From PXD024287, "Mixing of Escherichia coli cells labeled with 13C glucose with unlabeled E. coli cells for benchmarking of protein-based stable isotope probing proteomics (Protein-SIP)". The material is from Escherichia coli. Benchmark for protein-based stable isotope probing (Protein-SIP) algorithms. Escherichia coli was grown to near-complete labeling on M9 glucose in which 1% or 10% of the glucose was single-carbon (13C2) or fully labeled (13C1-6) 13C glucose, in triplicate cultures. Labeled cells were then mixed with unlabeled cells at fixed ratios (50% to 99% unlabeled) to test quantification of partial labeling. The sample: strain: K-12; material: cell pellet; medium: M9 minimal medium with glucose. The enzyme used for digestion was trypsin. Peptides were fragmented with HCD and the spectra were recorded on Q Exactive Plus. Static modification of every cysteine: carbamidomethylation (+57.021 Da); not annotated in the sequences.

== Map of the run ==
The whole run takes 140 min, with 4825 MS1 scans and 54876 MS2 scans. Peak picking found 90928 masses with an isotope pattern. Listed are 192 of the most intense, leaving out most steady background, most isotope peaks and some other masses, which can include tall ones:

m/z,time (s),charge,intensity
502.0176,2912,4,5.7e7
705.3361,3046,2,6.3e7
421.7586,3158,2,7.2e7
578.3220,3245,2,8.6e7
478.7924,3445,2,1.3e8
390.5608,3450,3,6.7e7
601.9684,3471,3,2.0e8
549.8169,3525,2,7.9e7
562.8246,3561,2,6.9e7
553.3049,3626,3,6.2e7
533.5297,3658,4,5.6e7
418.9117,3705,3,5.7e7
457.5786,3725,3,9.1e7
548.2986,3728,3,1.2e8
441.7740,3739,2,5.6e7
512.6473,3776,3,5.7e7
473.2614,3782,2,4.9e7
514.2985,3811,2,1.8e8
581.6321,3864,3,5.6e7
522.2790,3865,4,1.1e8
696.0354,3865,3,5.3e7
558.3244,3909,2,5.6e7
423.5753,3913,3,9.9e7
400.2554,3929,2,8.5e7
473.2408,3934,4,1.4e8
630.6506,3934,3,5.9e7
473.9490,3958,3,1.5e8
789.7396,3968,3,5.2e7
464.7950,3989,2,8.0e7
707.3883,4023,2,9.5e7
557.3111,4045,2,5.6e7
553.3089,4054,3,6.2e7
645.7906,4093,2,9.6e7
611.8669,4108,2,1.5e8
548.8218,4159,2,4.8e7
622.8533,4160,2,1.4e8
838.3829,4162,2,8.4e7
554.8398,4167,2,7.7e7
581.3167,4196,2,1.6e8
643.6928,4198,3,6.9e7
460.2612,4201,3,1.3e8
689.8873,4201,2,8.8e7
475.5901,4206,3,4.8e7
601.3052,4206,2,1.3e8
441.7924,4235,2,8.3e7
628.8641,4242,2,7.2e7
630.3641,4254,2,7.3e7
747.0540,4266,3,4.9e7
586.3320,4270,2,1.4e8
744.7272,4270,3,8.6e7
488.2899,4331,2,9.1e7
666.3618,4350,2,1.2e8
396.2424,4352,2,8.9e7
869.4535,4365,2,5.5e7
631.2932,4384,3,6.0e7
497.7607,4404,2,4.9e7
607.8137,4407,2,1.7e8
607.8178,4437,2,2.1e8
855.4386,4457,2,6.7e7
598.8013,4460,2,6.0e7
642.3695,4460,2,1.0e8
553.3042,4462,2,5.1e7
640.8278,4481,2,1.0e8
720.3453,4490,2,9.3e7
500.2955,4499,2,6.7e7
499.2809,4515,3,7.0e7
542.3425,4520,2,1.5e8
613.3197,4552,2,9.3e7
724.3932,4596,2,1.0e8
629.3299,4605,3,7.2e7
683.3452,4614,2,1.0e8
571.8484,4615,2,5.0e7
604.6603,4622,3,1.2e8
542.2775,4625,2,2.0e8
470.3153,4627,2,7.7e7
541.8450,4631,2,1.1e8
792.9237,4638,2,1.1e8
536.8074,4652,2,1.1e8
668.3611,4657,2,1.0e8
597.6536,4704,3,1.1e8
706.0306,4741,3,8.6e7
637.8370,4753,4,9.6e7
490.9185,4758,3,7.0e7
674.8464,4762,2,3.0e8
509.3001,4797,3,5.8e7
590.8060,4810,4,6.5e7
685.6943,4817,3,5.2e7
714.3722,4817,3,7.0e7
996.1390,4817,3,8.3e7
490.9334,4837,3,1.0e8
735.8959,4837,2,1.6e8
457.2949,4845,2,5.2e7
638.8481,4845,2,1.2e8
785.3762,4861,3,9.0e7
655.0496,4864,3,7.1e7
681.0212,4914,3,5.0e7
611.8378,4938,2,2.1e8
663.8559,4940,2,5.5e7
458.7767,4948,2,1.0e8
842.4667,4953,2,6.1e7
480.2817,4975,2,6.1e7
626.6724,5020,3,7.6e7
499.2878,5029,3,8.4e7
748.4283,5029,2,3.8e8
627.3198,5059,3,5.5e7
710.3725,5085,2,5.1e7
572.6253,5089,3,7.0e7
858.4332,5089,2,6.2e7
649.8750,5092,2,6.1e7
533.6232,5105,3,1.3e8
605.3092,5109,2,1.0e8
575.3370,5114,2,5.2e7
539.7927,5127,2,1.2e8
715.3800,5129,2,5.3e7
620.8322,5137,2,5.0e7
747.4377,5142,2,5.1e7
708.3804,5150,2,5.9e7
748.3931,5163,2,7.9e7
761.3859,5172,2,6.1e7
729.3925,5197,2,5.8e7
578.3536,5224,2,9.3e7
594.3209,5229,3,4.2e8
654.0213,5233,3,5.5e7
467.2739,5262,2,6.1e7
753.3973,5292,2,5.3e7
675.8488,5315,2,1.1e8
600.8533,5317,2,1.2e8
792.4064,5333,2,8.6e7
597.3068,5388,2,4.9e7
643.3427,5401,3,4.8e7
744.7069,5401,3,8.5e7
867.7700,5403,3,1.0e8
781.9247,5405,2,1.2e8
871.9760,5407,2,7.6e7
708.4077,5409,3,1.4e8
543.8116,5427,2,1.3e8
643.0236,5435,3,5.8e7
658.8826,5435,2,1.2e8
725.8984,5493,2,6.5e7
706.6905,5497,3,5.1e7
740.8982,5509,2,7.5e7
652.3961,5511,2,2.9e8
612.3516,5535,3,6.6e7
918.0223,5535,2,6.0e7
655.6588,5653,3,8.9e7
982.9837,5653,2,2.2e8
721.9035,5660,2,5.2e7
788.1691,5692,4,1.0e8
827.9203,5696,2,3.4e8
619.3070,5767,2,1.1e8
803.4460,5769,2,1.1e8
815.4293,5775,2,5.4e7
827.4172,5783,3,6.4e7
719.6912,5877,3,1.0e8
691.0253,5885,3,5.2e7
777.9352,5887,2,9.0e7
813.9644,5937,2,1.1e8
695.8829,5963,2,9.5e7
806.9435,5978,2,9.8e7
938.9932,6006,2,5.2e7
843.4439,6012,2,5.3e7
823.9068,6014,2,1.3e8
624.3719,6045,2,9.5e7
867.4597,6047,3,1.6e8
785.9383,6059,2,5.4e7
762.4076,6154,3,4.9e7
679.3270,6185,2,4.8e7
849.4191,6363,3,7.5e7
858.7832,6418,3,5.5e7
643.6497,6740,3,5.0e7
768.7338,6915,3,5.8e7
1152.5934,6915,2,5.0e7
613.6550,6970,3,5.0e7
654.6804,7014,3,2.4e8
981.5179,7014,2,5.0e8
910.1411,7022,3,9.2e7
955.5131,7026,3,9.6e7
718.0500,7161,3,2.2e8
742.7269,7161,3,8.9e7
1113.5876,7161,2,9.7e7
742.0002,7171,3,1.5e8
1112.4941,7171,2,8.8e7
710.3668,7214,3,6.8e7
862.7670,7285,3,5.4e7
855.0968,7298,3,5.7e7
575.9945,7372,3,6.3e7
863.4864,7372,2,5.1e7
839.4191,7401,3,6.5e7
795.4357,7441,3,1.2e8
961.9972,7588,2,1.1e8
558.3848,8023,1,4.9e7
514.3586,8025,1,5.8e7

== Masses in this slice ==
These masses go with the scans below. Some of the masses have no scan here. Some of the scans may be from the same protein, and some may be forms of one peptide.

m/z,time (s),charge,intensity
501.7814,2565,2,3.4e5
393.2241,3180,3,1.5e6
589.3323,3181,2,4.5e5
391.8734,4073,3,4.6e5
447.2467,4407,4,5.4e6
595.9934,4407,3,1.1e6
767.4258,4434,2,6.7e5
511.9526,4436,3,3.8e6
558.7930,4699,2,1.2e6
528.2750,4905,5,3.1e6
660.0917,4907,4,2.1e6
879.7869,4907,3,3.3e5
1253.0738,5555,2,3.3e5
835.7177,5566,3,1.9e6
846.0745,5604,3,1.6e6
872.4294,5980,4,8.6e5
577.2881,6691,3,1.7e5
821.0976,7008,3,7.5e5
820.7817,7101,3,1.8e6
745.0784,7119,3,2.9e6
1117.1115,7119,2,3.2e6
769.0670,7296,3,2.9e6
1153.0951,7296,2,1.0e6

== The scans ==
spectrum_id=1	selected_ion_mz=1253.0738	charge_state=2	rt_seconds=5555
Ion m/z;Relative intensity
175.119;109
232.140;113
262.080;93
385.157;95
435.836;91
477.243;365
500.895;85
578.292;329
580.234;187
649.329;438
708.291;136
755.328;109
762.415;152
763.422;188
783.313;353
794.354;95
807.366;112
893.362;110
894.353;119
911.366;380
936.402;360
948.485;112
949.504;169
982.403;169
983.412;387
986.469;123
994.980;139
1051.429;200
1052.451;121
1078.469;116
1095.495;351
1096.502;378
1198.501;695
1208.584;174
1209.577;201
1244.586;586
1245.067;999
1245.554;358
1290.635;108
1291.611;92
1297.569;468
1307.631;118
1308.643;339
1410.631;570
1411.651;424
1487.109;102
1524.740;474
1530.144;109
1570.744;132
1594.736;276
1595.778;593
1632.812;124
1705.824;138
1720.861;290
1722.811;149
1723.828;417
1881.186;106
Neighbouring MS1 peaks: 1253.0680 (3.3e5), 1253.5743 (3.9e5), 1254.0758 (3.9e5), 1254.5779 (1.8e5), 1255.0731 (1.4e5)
Proposed sequence: ELCDQHQALLVFDEVQCGMGR
Conf.: 0.99
Source protein: Acetylornithine/succinyldiaminopimelate aminotransferase (argD, P18335)
Fragment ions: 175.119 y1, 232.140 y2, 580.234 y5, 708.291 y6, 807.366 y7, 936.402 y8, 1051.429 y9, 1198.501 y10, 1297.569 y11, 1410.631 y12, 1722.811 y15, 783.313 b6, 911.366 b7, 982.403 b8, 1095.495 b9, 1208.584 b10, 1307.631 b11, 1705.824 y15-NH3, 385.157 b3-H2O, 893.362 b7-H2O, 894.353 b7-NH3, 1078.469 b9-NH3, 1290.635 b11-NH3, 1096.502 b9 isotope, 1209.577 b10 isotope
Likely interfering peptide: GAYEMAYSQQENALWLATSQSR, 2+, precursor 1252.58. Ions: 477.243 y4, 578.292 y5, 649.329 y6, 762.415 y7, 948.485 y8

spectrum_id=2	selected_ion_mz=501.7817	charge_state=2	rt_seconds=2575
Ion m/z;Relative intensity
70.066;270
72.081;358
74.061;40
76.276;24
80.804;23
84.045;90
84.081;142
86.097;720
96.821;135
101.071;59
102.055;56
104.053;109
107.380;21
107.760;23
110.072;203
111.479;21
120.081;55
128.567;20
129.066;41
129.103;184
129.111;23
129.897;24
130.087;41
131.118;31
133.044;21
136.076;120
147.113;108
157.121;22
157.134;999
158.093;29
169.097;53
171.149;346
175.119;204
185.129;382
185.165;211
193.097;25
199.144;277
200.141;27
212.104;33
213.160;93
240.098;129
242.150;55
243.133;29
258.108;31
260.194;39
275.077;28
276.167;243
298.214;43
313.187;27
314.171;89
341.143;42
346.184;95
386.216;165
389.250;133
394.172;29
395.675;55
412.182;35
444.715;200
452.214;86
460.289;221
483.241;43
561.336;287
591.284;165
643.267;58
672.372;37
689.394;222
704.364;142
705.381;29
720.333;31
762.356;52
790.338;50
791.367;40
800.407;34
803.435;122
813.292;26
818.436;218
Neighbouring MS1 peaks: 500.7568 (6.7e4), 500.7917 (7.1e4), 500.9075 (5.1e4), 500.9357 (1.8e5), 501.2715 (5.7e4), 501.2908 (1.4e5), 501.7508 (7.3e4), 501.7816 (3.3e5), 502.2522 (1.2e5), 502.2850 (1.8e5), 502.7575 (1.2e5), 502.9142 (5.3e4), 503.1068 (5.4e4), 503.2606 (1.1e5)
Proposed sequence: AIEQTAITR
Conf.: 0.99
Source protein: Acetylornithine/succinyldiaminopimelate aminotransferase (argD, P18335)
Fragment ions: 175.119 y1, 276.167 y2, 389.250 y3, 460.289 y4, 561.336 y5, 689.394 y6, 818.436 y7, 185.129 b2, 314.171 b3, 158.093 y1-NH3, 672.372 y6-NH3, 157.134 a2, 240.098 internal EQ-H2O, 243.133 internal IE, 258.108 internal EQ, 74.061 imm(T), 84.045 imm(E-H2O), 86.097 imm(L/I), 101.071 imm(Q), 102.055 imm(E)

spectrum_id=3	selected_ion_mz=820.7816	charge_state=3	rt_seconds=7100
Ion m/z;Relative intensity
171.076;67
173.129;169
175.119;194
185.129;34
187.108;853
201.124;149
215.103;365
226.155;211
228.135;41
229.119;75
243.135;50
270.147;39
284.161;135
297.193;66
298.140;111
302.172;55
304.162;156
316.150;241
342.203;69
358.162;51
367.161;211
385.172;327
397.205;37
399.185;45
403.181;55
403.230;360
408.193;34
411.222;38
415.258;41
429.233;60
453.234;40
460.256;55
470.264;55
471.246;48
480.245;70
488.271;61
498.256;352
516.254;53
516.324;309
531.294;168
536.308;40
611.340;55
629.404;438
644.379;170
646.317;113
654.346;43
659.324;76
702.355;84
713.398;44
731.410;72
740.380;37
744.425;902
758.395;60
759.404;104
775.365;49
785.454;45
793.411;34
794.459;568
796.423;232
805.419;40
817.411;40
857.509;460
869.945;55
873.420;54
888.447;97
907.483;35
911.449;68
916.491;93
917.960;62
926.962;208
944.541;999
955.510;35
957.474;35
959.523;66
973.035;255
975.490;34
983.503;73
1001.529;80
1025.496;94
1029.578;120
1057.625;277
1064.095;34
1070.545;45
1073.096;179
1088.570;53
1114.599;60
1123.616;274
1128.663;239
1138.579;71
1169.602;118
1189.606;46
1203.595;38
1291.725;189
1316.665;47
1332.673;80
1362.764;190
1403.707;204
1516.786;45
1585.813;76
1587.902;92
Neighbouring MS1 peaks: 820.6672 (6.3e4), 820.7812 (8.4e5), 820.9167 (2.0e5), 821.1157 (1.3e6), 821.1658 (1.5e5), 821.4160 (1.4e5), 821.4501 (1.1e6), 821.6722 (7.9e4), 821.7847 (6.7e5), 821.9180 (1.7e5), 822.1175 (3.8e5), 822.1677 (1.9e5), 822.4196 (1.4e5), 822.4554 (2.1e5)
Proposed sequence: DVTSLLEDPKAYALSIDLLVER
Conf.: 0.99
Source protein: Adenine phosphoribosyltransferase (apt, Q8XD48)
Fragment ions: 175.119 y1, 304.162 y2, 403.230 y3, 629.404 y5, 744.425 y6, 857.509 y7, 944.541 y8, 1057.625 y9, 1128.663 y10, 1291.725 y11, 1362.764 y12, 1587.902 y14, 794.459 y14^2+, 916.491 y16^2+, 973.035 y17^2+, 1029.578 y18^2+, 1073.096 y19^2+, 1123.616 y20^2+, 215.103 b2, 316.150 b3, 403.181 b4, 758.395 b7, 873.420 b8, 1169.602 b11, 1332.673 b12, 1403.707 b13, 702.355 b13^2+, 1516.786 b14, 785.454 y14-H2O^2+, 907.483 y16-H2O^2+, 1064.095 y19-H2O^2+, 298.140 b3-H2O, 385.172 b4-H2O, 498.256 b5-H2O, 611.340 b6-H2O, 740.380 b7-H2O, 1585.813 b15-H2O, 793.411 b15-H2O^2+, 187.108 a2, 173.129 internal VT-CO, 185.129 internal AL, 201.124 internal VT, 226.155 internal PK, 229.119 internal ID, 243.135 internal LE, 284.161 internal TSL-H2O, 297.193 internal PKA, 302.172 internal TSL, 342.203 internal IDL, 358.162 internal LED, 415.258 internal TSLL, 429.233 internal LSID, 460.256 internal PKAY, 471.246 internal LLED, 531.294 internal PKAYA, 644.379 internal PKAYAL

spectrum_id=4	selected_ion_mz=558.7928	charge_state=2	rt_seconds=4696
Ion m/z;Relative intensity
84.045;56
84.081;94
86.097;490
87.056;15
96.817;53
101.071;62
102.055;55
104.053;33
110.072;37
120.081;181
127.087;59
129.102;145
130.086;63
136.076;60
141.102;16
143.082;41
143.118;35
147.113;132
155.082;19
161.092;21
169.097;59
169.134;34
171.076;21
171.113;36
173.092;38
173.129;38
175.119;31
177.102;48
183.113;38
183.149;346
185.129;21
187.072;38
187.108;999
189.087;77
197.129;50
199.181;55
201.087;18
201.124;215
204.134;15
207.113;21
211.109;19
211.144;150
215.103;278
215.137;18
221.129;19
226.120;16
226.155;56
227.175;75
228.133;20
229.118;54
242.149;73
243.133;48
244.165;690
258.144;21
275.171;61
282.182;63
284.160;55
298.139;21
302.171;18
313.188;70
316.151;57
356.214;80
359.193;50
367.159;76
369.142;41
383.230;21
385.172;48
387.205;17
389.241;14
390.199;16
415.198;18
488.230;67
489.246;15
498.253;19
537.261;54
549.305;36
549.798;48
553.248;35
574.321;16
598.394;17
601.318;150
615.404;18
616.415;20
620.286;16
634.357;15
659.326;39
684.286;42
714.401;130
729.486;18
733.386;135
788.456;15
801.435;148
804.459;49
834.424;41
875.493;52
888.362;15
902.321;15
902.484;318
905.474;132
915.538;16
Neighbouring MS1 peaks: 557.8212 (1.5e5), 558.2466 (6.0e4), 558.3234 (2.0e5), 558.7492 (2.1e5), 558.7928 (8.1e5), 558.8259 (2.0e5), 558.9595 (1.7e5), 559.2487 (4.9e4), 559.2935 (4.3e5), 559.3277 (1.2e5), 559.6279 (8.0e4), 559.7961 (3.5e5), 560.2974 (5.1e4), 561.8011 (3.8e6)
Proposed sequence: DVTSLLEDPK
Conf.: 0.99
Source protein: Adenine phosphoribosyltransferase (apt, Q8XD48)
Fragment ions: 147.113 y1, 244.165 y2, 359.193 y3, 488.230 y4, 601.318 y5, 714.401 y6, 801.435 y7, 902.484 y8, 215.103 b2, 316.151 b3, 129.102 y1-H2O, 130.086 y1-NH3, 226.155 y2-H2O, 298.139 b3-H2O, 385.172 b4-H2O, 498.253 b5-H2O, 187.108 a2, 161.092 internal TS-CO, 171.076 internal TS-H2O, 173.129 internal VT-CO, 183.113 internal VT-H2O, 189.087 internal TS, 199.181 internal LL-CO, 201.124 internal VT, 215.137 internal LE-CO, 227.175 internal LL, 243.133 internal LE, 284.160 internal TSL-H2O, 302.171 internal TSL, 84.045 imm(E-H2O), 84.081 imm(K-NH3), 86.097 imm(L/I), 102.055 imm(E)

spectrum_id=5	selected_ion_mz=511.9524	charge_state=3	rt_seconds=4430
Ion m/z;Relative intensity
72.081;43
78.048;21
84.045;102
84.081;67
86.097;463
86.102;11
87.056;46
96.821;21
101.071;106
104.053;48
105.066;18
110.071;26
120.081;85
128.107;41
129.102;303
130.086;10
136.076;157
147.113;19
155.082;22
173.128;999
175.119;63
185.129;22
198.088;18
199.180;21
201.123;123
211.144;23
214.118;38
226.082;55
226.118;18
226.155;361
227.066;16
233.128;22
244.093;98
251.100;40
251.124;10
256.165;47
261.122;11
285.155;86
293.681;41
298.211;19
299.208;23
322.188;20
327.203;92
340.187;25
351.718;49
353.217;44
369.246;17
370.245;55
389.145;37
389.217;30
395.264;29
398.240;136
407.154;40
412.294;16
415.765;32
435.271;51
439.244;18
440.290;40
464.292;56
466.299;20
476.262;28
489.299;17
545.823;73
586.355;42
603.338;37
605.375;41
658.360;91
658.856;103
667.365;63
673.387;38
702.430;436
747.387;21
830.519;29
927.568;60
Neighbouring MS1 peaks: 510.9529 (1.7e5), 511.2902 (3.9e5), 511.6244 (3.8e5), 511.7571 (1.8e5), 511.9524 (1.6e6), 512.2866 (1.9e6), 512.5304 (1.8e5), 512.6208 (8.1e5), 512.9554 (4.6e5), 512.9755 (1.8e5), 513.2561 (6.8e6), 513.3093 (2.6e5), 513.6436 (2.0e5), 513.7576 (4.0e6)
Proposed sequence: SIQDYPKPGILFR
Conf.: 0.99
Source protein: Adenine phosphoribosyltransferase (apt, Q8XD48)
Fragment ions: 175.119 y1, 322.188 y2, 435.271 y3, 605.375 y5, 702.430 y6, 351.718 y6^2+, 830.519 y7, 415.765 y7^2+, 927.568 y8, 464.292 y8^2+, 545.823 y9^2+, 603.338 y10^2+, 667.365 y11^2+, 201.123 b2, 658.360 y11-H2O^2+, 658.856 y11-NH3^2+, 173.128 a2, 155.082 internal PG, 226.155 internal PK, 233.128 internal YP-CO, 244.093 internal QD, 261.122 internal YP, 389.217 internal YPK, 407.154 internal QDY, 84.045 imm(Q-NH3), 84.081 imm(K-NH3), 86.097 imm(L/I), 101.071 imm(Q), 120.081 imm(F), 136.076 imm(Y)

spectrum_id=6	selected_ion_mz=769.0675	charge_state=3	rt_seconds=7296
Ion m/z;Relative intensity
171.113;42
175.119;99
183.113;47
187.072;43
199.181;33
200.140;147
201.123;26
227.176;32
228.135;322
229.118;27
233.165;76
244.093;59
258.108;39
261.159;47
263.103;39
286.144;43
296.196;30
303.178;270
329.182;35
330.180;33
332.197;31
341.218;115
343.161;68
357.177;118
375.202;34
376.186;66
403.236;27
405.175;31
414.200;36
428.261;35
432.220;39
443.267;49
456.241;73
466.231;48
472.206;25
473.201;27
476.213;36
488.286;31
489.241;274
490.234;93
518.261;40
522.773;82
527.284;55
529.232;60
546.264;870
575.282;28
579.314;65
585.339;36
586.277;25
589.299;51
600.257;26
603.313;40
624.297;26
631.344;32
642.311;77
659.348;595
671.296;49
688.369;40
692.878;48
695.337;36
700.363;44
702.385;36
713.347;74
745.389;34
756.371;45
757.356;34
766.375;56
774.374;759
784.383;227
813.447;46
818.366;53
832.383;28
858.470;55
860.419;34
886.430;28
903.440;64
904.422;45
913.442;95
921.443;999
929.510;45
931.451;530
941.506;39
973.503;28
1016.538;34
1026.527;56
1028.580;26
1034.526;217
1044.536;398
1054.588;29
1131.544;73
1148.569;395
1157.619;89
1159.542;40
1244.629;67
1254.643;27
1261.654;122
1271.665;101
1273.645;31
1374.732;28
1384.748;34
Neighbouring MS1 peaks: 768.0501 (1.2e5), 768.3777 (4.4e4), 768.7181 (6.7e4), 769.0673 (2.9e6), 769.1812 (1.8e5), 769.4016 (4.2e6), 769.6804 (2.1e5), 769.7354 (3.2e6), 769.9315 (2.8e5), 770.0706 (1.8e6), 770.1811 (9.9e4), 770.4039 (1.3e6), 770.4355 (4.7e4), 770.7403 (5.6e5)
Proposed sequence: LGGEVADAAFIINLFDLGGEQR
Conf.: 0.99
Source protein: Adenine phosphoribosyltransferase (apt, Q8XD48)
Fragment ions: 175.119 y1, 303.178 y2, 432.220 y3, 489.241 y4, 546.264 y5, 659.348 y6, 330.180 y6^2+, 774.374 y7, 921.443 y8, 1034.526 y9, 1148.569 y10, 1261.654 y11, 1374.732 y12, 171.113 b2, 228.135 b3, 357.177 b4, 456.241 b5, 527.284 b6, 642.311 b7, 713.347 b8, 784.383 b9, 931.451 b10, 1044.536 b11, 1157.619 b12, 1271.665 b13, 1384.748 b14, 529.232 y5-NH3, 756.371 y7-H2O, 903.440 y8-H2O, 904.422 y8-NH3, 1131.544 y10-NH3, 1244.629 y11-NH3, 624.297 b7-H2O, 695.337 b8-H2O, 766.375 b9-H2O, 913.442 b10-H2O, 1026.527 b11-H2O, 1254.643 b13-NH3, 200.140 a3, 329.182 a4, 1016.538 a11, 187.072 internal GE, 199.181 internal II-CO, 201.123 internal EV-CO, 227.176 internal II, 229.118 internal EV, 233.165 internal FI-CO, 244.093 internal GGE, 258.108 internal EQ, 261.159 internal FI, 263.103 internal FD, 332.197 internal AFI, 341.218 internal IIN, 343.161 internal GGEV, 375.202 internal NLF, 376.186 internal LFD, 403.236 internal AAFI, 405.175 internal DAAF, 488.286 internal FIIN

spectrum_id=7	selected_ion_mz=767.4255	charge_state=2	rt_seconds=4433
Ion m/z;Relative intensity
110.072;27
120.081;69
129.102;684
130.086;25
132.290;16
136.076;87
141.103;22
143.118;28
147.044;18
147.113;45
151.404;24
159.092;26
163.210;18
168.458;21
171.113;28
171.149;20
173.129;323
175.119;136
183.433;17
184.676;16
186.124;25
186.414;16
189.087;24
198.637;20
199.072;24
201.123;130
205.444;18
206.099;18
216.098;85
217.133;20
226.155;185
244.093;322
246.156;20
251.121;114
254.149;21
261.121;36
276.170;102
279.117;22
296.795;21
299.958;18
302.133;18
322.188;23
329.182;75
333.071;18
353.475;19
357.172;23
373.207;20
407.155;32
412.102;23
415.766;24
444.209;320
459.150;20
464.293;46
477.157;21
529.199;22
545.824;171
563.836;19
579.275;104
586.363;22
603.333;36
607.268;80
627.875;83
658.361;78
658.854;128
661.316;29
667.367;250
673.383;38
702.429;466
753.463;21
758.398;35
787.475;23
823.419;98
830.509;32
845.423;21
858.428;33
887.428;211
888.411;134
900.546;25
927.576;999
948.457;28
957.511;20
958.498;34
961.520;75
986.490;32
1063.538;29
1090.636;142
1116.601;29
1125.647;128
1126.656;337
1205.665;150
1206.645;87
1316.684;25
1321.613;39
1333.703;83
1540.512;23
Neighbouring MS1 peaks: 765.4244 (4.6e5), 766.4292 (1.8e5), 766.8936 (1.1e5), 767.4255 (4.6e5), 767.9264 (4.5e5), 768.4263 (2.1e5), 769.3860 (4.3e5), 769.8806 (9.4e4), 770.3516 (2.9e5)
Same neutral mass as scan 5, at another charge and at about the same time. The peaks in common include scan 5's y2, y6, y7^2+, y8, y8^2+, y9^2+, y10^2+ and y11^2+.
Proposed sequence: SIQDYPKPGILFR
Conf.: 0.99
Source protein: Adenine phosphoribosyltransferase (apt, Q8XD48)
Fragment ions: 175.119 y1, 322.188 y2, 702.429 y6, 415.766 y7^2+, 927.576 y8, 464.293 y8^2+, 1090.636 y9, 545.824 y9^2+, 1205.665 y10, 603.333 y10^2+, 667.367 y11^2+, 201.123 b2, 329.182 b3, 444.209 b4, 607.268 b5, 986.490 b9, 658.361 y11-H2O^2+, 658.854 y11-NH3^2+, 173.129 a2, 579.275 a5, 958.498 a9, 143.118 internal GI-CO, 171.113 internal GI, 216.098 internal QD-CO, 226.155 internal PK, 244.093 internal QD, 261.121 internal YP, 407.155 internal QDY, 120.081 imm(F), 136.076 imm(Y)

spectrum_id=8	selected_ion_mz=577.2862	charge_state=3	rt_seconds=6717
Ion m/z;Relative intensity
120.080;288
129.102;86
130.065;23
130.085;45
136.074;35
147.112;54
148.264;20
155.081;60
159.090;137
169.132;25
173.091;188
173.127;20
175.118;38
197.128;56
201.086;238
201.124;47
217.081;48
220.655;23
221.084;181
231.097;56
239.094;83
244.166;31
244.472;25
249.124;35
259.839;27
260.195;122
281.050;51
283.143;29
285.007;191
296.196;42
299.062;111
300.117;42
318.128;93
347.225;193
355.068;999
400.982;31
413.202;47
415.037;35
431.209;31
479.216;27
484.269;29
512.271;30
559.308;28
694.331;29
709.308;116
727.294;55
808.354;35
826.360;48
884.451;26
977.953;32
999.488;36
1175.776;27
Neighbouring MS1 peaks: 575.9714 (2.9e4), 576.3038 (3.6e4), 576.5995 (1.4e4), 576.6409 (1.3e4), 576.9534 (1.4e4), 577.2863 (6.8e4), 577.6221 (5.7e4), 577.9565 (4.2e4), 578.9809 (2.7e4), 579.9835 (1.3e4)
Proposed sequence: unknown

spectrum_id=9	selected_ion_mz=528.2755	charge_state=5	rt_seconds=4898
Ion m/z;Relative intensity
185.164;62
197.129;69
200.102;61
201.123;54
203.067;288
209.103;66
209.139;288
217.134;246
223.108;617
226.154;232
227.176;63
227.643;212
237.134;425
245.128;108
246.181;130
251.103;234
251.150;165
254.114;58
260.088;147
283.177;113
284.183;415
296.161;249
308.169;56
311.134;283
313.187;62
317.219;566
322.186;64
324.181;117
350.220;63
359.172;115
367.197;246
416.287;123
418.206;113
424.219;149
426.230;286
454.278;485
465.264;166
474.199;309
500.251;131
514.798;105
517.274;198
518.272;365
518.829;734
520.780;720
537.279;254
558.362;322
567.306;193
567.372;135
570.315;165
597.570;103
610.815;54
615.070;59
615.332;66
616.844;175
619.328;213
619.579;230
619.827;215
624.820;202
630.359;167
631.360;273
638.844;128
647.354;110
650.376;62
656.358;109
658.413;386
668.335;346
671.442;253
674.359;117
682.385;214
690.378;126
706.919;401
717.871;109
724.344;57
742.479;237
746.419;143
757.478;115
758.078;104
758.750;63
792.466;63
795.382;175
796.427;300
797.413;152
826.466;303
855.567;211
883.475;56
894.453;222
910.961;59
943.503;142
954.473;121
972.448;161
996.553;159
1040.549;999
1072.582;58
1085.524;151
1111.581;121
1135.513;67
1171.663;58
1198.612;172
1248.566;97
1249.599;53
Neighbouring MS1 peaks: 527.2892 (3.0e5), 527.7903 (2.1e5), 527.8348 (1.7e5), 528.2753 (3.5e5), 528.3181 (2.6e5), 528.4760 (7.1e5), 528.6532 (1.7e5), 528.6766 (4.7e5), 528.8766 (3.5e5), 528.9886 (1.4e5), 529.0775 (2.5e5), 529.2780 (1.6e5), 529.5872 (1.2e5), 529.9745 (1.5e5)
Proposed sequence: YSDGFGPKPADIIHVPFNDLHAVK
Conf.: 0.99
Source protein: Acetylornithine/succinyldiaminopimelate aminotransferase (argD, P18335)
Fragment ions: 246.181 y2, 317.219 y3, 454.278 y4, 227.643 y4^2+, 567.372 y5, 284.183 y5^2+, 682.385 y6, 796.427 y7, 943.503 y8, 1040.549 y9, 520.780 y9^2+, 570.315 y10^2+, 638.844 y11^2+, 426.230 y11^3+, 758.078 y21^3+, 251.103 b2, 1135.513 b11, 1248.566 b12, 500.251 b14^3+, 223.108 a2, 260.088 internal SDG, 283.177 internal GPK, 308.169 internal HAV, 322.186 internal LHA, 350.220 internal IHV, 359.172 internal PFN, 474.199 internal PFND, 647.354 internal PADIIH, 724.344 internal PFNDLH
Likely interfering peptide: QALAILQGLK, 2+, precursor 527.83. Ions: 200.102 b2, 313.187 b3, 558.362 y5, 671.442 y6, 742.479 y7, 855.567 y8

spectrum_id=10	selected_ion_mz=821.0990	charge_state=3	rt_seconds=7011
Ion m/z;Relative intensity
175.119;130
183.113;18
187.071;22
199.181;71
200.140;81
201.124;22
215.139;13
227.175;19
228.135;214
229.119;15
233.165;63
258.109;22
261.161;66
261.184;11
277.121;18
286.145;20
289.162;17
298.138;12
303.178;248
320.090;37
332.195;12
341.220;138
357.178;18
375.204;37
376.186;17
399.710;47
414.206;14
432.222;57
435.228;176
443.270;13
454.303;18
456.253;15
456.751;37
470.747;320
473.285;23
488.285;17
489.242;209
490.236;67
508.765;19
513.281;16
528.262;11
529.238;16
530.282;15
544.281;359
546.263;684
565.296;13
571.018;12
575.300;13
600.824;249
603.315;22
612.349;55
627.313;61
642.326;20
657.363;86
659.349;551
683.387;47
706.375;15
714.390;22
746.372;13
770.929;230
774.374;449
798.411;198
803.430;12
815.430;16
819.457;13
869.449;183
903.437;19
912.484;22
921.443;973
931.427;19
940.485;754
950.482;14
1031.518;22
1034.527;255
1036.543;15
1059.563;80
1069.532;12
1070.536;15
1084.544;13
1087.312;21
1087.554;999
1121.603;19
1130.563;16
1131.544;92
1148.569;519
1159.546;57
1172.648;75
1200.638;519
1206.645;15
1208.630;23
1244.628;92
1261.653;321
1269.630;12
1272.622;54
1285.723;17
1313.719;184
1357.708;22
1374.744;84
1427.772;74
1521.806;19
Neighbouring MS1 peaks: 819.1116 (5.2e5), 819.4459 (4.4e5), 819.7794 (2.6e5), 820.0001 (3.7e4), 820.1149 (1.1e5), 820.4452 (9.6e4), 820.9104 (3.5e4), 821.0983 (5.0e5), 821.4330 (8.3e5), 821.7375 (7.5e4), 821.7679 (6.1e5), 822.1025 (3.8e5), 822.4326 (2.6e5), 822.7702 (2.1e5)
Relative to scan 6, the neutral mass is about 156.09 Da heavier. Recurring here: that scan's y5, y6, y7, y8, y9, y10, y11 and y12. Moved by the same mass: that scan's b4 to 513.281 (b5 here), b5 to 612.349 (b6 here), b6 to 683.387 (b7 here), b7 to 798.411 (b8 here), b8 to 869.449 (b9 here).
Proposed sequence: RLGGEVADAAFIINLFDLGGEQR
Conf.: 0.99
Source protein: Adenine phosphoribosyltransferase (apt, Q8XD48)
Fragment ions: 175.119 y1, 303.178 y2, 432.222 y3, 489.242 y4, 546.263 y5, 659.349 y6, 774.374 y7, 921.443 y8, 1034.527 y9, 1148.569 y10, 1261.653 y11, 1374.744 y12, 1521.806 y13, 513.281 b5, 612.349 b6, 683.387 b7, 798.411 b8, 399.710 b8^2+, 869.449 b9, 435.228 b9^2+, 940.485 b10, 470.747 b10^2+, 1087.554 b11, 544.281 b11^2+, 1200.638 b12, 600.824 b12^2+, 1313.719 b13, 657.363 b13^2+, 1427.772 b14, 714.390 b14^2+, 770.929 b15^2+, 414.206 y3-H2O, 529.238 y5-NH3, 642.326 y6-NH3, 903.437 y8-H2O, 508.765 y9-H2O^2+, 1130.563 y10-H2O, 1131.544 y10-NH3, 1244.628 y11-NH3, 1357.708 y12-NH3, 1070.536 b11-NH3, 1059.563 a11, 1172.648 a12, 1285.723 a13, 815.430 precursor-NH3^3+, 187.071 internal GE, 199.181 internal II-CO, 200.140 internal IN-CO, 201.124 internal EV-CO, 227.175 internal II, 228.135 internal IN, 229.119 internal EV, 233.165 internal FI-CO, 258.109 internal EQ, 261.161 internal FI, 332.195 internal AFI, 341.220 internal IIN, 357.178 internal LGGE, 375.204 internal NLF, 376.186 internal LFD, 454.303 internal IINL, 488.285 internal FIIN

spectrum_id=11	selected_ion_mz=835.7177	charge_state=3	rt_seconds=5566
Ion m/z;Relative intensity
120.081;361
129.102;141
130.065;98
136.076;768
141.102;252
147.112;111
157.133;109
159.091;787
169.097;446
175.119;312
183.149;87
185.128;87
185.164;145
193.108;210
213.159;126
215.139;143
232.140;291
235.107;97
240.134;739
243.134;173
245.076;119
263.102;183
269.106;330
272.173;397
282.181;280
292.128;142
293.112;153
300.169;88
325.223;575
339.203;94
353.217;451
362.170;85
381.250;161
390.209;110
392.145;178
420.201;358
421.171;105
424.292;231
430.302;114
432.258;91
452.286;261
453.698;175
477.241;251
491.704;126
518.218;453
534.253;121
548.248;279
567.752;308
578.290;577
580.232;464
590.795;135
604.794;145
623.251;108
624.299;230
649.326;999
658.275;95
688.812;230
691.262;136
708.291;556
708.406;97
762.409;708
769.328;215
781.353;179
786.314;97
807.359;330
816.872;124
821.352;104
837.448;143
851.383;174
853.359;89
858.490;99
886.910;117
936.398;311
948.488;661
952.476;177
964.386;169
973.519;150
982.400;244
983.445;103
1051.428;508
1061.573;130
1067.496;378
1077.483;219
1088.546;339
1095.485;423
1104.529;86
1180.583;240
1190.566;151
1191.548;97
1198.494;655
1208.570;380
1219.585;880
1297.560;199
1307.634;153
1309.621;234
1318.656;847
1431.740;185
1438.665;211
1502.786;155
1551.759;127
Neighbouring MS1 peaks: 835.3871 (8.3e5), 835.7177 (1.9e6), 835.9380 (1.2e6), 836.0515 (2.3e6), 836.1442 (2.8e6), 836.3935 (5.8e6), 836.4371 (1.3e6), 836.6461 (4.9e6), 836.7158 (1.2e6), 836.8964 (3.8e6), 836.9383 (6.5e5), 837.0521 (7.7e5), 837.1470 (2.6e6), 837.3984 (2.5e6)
The same neutral mass as scan 1, at another charge and at about the same time. Recurring here: scan 1's y2, y5, y6, y7, y8, y9, y10 and y11.
Proposed sequence: ELCDQHQALLVFDEVQCGMGR
Conf.: 0.99
Source protein: Acetylornithine/succinyldiaminopimelate aminotransferase (argD, P18335)
Fragment ions: 175.119 y1, 232.140 y2, 420.201 y4, 580.232 y5, 708.291 y6, 807.359 y7, 936.398 y8, 1051.428 y9, 1198.494 y10, 1297.560 y11, 243.134 b2, 982.400 b8, 491.704 b8^2+, 1095.485 b9, 548.248 b9^2+, 1208.570 b10, 604.794 b10^2+, 1307.634 b11, 691.262 y6-NH3, 964.386 b8-H2O, 1077.483 b9-H2O, 1190.566 b10-H2O, 1191.548 b10-NH3, 215.139 a2, 1067.496 a9, 362.170 internal VFD, 392.145 internal FDE, 120.081 imm(F)
Likely interfering peptide: APAIVMDDADLELAVK, 2+, precursor 835.94. Ions: 147.112 y1, 169.097 b2, 240.134 b3, 353.217 b4, 430.302 y4, 452.286 b5, 858.490 y8, 973.519 y9, 1088.546 y10, 1219.585 y11, 1318.656 y12, 1431.740 y13

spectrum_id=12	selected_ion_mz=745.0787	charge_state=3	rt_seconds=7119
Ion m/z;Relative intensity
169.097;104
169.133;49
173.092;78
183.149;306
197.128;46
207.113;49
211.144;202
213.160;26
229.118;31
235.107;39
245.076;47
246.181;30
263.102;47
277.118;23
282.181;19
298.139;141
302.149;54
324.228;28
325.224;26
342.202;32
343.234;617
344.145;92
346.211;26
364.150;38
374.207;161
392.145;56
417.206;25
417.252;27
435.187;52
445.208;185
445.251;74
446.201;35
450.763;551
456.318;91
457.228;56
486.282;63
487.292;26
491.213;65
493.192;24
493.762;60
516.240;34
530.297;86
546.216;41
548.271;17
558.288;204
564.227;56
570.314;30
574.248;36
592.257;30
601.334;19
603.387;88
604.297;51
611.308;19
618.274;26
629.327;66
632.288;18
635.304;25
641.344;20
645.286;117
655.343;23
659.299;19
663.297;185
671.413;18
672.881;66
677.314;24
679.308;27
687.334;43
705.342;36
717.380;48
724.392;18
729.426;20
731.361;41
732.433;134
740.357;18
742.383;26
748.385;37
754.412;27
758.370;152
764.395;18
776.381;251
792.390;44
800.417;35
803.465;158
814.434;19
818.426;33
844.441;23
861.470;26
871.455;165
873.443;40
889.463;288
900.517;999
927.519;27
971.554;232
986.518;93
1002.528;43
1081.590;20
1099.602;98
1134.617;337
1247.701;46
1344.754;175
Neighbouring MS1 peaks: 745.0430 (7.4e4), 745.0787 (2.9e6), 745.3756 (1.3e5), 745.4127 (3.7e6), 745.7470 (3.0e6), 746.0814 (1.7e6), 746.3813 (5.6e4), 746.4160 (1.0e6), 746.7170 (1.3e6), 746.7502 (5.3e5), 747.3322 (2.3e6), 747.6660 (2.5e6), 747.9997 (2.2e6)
Proposed sequence: ATFDEVILPIYAPAEFIPVK
Conf.: 0.99
Source protein: Acetylornithine/succinyldiaminopimelate aminotransferase (argD, P18335)
Fragment ions: 246.181 y2, 343.234 y3, 456.318 y4, 603.387 y5, 732.433 y6, 803.465 y7, 900.517 y8, 450.763 y8^2+, 971.554 y9, 486.282 y9^2+, 1134.617 y10, 1247.701 y11, 1344.754 y12, 672.881 y12^2+, 729.426 y13^2+, 1081.590 y19^2+, 173.092 b2, 435.187 b4, 564.227 b5, 663.297 b6, 776.381 b7, 889.463 b8, 986.518 b9, 1099.602 b10, 325.224 y3-H2O, 302.149 b3-H2O, 546.216 b5-H2O, 645.286 b6-H2O, 758.370 b7-H2O, 871.455 b8-H2O, 635.304 a6, 748.385 a7, 861.470 a8, 169.097 internal AP, 169.133 internal PV-CO, 183.149 internal LP-CO, 197.128 internal PV, 207.113 internal YA-CO, 211.144 internal LP, 213.160 internal VI, 229.118 internal EV, 235.107 internal YA, 245.076 internal DE, 263.102 internal FD, 277.118 internal EF, 298.139 internal PAE, 324.228 internal ILP, 342.202 internal EVI, 344.145 internal DEV, 364.150 internal TFD, 374.207 internal PIY, 392.145 internal FDE, 445.208 internal PAEF, 457.228 internal DEVI, 487.292 internal LPIY, 491.213 internal FDEV, 493.192 internal TFDE, 558.288 internal PAEFI, 655.343 internal PAEFIP

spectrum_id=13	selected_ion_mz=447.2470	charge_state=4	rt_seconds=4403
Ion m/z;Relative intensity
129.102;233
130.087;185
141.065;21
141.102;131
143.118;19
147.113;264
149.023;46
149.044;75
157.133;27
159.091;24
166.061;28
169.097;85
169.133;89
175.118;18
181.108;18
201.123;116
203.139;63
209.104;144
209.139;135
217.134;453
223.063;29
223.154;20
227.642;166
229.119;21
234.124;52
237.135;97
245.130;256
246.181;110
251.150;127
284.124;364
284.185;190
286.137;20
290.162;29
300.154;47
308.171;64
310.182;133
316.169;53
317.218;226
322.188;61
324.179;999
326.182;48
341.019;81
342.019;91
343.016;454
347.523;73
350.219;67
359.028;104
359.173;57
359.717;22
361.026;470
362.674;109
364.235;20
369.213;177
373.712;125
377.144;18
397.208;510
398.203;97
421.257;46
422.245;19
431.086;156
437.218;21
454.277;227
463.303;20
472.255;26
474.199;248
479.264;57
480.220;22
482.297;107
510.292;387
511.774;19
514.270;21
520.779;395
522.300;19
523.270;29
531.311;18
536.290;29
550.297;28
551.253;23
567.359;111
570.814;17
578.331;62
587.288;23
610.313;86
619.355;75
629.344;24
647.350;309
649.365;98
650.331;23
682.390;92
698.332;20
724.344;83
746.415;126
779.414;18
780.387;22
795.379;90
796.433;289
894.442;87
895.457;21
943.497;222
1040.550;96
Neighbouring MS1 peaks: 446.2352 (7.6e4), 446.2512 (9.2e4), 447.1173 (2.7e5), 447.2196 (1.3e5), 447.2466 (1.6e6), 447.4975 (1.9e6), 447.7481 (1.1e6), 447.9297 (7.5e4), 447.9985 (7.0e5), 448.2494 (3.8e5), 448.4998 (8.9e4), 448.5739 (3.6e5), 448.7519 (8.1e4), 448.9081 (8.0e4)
Against scan 9, the neutral mass is about 851.38 Da lighter. Shared peaks include that scan's y4^2+, y5, y5^2+, y6, y7, y8, y9 and y9^2+. Shifted by that mass: scan 9's b11 to 284.124 (b3 here).
Proposed sequence: PADIIHVPFNDLHAVK
Conf.: 0.99
Source protein: Acetylornithine/succinyldiaminopimelate aminotransferase (argD, P18335)
Fragment ions: 147.113 y1, 246.181 y2, 317.218 y3, 454.277 y4, 227.642 y4^2+, 567.359 y5, 284.185 y5^2+, 682.390 y6, 796.433 y7, 943.497 y8, 472.255 y8^2+, 1040.550 y9, 520.779 y9^2+, 347.523 y9^3+, 169.097 b2, 284.124 b3, 397.208 b4, 510.292 b5, 647.350 b6, 324.179 b6^2+, 746.415 b7, 373.712 b7^2+, 422.245 b8^2+, 610.313 b11^2+, 514.270 b14^3+, 129.102 y1-H2O, 130.087 y1-NH3, 511.774 y9-H2O^2+, 629.344 b6-H2O, 141.102 a2, 369.213 a4, 482.297 a5, 619.355 a6, 181.108 internal HA-CO, 201.123 internal DI-CO, 209.104 internal HA, 209.139 internal HV-CO, 217.134 internal PF-CO, 223.154 internal IH-CO, 229.119 internal DI, 237.135 internal HV, 245.130 internal PF, 251.150 internal IH, 300.154 internal ADI, 308.171 internal HAV, 322.188 internal LHA, 350.219 internal IHV, 359.173 internal PFN, 364.235 internal IIH, 377.144 internal FND, 421.257 internal LHAV, 463.303 internal IIHV, 474.199 internal PFND, 479.264 internal DIIH, 480.220 internal NDLH, 724.344 internal PFNDLH

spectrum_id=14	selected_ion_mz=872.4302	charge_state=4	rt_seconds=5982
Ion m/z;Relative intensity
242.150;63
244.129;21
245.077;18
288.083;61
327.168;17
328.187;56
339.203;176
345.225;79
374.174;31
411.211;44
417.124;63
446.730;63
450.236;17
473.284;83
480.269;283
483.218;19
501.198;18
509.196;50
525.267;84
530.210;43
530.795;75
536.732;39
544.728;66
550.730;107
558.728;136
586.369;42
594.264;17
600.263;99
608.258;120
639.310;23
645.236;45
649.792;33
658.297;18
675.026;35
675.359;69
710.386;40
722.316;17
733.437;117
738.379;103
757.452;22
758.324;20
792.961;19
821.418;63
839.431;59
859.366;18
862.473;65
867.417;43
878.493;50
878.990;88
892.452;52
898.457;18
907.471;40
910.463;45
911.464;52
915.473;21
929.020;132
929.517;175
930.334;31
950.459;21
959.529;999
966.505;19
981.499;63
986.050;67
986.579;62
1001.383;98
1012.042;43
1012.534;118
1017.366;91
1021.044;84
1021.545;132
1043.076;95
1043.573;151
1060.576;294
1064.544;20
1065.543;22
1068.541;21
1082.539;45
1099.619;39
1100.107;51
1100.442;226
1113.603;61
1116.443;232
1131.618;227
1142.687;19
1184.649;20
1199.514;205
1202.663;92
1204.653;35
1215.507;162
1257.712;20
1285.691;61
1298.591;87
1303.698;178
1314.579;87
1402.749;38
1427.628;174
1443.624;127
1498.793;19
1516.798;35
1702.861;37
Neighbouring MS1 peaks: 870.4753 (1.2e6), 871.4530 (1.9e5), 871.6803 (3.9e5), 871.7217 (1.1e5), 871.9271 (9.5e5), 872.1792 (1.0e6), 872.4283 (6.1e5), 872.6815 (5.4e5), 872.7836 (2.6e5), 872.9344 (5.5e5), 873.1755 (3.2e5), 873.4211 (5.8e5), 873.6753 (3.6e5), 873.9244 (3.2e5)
Proposed sequence: AVM(+15.99)DDHTCAVVVEPIQGEGGVTAATPEFLQGLR via the M+3 peak
Conf.: 0.98
Source protein: Acetylornithine/succinyldiaminopimelate aminotransferase (argD, P18335)
Fragment ions: 345.225 y3, 473.284 y4, 586.369 y5, 733.437 y6, 862.473 y7, 959.529 y8, 480.269 y8^2+, 1060.576 y9, 530.795 y9^2+, 1131.618 y10, 1202.663 y11, 1303.698 y12, 1402.749 y13, 1516.798 y15, 1702.861 y17, 1021.044 y20^2+, 1184.649 y23^2+, 1017.366 b9, 509.196 b9^2+, 1116.443 b10, 558.728 b10^2+, 1215.507 b11, 608.258 b11^2+, 1314.579 b12, 1443.624 b13, 722.316 b13^2+, 1113.603 y10-H2O, 1285.691 y12-H2O, 1498.793 y15-H2O, 907.471 y18-NH3^2+, 1012.042 y20-H2O^2+, 1012.534 y20-NH3^2+, 867.417 precursor-NH3^4+, 242.150 internal IQ, 244.129 internal TAA, 328.187 internal VVE, 339.203 internal PIQ, 525.267 internal PIQGE, 1021.545 y20^2+ isotope

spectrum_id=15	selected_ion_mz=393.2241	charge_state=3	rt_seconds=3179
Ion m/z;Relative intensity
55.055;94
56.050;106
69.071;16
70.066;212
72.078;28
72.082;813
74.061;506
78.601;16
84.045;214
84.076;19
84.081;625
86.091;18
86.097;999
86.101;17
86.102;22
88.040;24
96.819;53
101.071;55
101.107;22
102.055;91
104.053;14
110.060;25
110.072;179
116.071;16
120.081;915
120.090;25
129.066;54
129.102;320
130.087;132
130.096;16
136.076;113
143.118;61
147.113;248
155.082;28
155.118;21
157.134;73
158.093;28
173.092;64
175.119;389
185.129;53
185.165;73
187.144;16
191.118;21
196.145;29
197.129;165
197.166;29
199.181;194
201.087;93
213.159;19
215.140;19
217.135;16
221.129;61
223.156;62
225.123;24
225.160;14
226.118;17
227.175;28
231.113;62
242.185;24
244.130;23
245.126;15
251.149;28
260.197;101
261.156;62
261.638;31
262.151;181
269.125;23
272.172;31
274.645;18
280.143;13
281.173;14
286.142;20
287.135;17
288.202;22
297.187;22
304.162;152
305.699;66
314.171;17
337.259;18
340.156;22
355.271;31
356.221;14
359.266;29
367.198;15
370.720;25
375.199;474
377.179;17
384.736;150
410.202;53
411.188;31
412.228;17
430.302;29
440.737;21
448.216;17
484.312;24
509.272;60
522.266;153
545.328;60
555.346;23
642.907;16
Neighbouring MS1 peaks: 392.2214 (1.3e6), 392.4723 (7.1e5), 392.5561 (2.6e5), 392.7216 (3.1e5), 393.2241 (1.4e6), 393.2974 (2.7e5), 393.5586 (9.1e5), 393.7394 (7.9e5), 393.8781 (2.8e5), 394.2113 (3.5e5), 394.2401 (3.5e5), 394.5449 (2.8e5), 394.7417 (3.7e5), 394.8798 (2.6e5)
Proposed sequence: KLIEATFAER
Conf.: 0.99
Source protein: Acetylornithine/succinyldiaminopimelate aminotransferase (argD, P18335)
Fragment ions: 175.119 y1, 304.162 y2, 375.199 y3, 522.266 y4, 261.638 y4^2+, 242.185 b2, 355.271 b3, 484.312 b4, 555.346 b5, 158.093 y1-NH3, 287.135 y2-NH3, 225.160 b2-NH3, 337.259 b3-H2O, 101.107 a1, 314.171 internal IEA, 356.221 internal LIE, 74.061 imm(T), 84.045 imm(E-H2O), 84.081 imm(K-NH3), 86.097 imm(L/I), 102.055 imm(E), 120.081 imm(F)

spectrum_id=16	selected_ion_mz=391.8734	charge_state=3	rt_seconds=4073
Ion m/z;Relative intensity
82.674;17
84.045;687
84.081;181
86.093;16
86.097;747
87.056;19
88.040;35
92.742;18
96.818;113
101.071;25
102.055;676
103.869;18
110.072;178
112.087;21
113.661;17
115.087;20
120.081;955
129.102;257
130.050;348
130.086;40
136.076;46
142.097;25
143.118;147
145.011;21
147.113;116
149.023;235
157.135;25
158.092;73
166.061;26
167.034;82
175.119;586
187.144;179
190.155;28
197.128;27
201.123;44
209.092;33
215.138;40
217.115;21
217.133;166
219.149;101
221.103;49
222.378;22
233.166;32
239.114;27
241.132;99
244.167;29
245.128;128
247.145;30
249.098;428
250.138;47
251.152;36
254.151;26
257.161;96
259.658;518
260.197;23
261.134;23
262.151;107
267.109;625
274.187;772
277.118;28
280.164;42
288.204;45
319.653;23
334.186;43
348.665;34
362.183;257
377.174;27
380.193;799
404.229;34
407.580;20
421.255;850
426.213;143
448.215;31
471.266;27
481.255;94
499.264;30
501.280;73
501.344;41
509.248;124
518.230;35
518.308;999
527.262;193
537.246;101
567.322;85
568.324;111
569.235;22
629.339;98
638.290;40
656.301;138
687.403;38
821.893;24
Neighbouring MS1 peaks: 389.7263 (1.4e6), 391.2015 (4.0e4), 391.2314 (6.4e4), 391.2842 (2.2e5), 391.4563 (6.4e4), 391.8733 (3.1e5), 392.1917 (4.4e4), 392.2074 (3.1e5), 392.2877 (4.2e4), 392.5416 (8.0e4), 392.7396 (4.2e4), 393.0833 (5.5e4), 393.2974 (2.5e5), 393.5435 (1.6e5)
Proposed sequence: EHIFEPFVR
Conf.: 0.99
Source protein: Sensor protein RstB (rstB, P18392)
Fragment ions: 175.119 y1, 274.187 y2, 421.255 y3, 518.308 y4, 259.658 y4^2+, 267.109 b2, 380.193 b3, 527.262 b4, 656.301 b5, 158.092 y1-NH3, 257.161 y2-NH3, 404.229 y3-NH3, 501.280 y4-NH3, 629.339 y5-H2O, 249.098 b2-H2O, 362.183 b3-H2O, 509.248 b4-H2O, 638.290 b5-H2O, 319.653 b5-H2O^2+, 102.055 a1, 239.114 a2, 499.264 a4, 217.133 internal PF-CO, 219.149 internal FV-CO, 245.128 internal PF, 247.145 internal FV, 251.152 internal HI, 277.118 internal FE, 84.045 imm(E-H2O), 86.097 imm(L/I), 110.072 imm(H), 112.087 imm(R-NH3), 120.081 imm(F)

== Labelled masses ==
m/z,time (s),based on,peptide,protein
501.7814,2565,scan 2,AIEQTAITR,argD
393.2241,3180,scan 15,KLIEATFAER,argD
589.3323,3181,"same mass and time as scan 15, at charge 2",KLIEATFAER,argD
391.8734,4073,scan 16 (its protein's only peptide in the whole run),EHIFEPFVR,rstB (rests on one peptide)
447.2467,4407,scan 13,PADIIHVPFNDLHAVK,argD
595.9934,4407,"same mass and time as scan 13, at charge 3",PADIIHVPFNDLHAVK,argD
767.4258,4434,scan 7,SIQDYPKPGILFR,apt
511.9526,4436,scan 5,SIQDYPKPGILFR,apt
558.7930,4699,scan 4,DVTSLLEDPK,apt
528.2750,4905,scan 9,YSDGFGPKPADIIHVPFNDLHAVK,argD
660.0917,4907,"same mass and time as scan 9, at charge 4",YSDGFGPKPADIIHVPFNDLHAVK,argD
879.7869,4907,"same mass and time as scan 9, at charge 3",YSDGFGPKPADIIHVPFNDLHAVK,argD
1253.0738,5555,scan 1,ELCDQHQALLVFDEVQCGMGR,argD
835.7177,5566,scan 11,ELCDQHQALLVFDEVQCGMGR,argD
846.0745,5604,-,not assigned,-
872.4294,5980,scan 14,AVM(+15.99)DDHTCAVVVEPIQGEGGVTAATPEFLQGLR via the M+3 peak,argD
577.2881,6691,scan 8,not assigned,-
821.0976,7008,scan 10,RLGGEVADAAFIINLFDLGGEQR,apt
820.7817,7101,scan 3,DVTSLLEDPKAYALSIDLLVER,apt
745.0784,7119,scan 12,ATFDEVILPIYAPAEFIPVK,argD
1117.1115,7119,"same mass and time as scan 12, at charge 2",ATFDEVILPIYAPAEFIPVK,argD
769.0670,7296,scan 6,LGGEVADAAFIINLFDLGGEQR,apt
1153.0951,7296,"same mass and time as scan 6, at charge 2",LGGEVADAAFIINLFDLGGEQR,apt

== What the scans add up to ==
- Scans 1, 2, 9, 11, 12, 13, 14 and 15: 7 peptides of Acetylornithine/succinyldiaminopimelate aminotransferase (argD, P18335). These scans cover residues 2-30, 92-101 and 157-234 of its 406 residues.
- Scans 3, 4, 5, 6, 7 and 10: 5 peptides of Adenine phosphoribosyltransferase (apt, Q8XD48). These scans cover residues 17-51 and 144-166 of its 183 residues.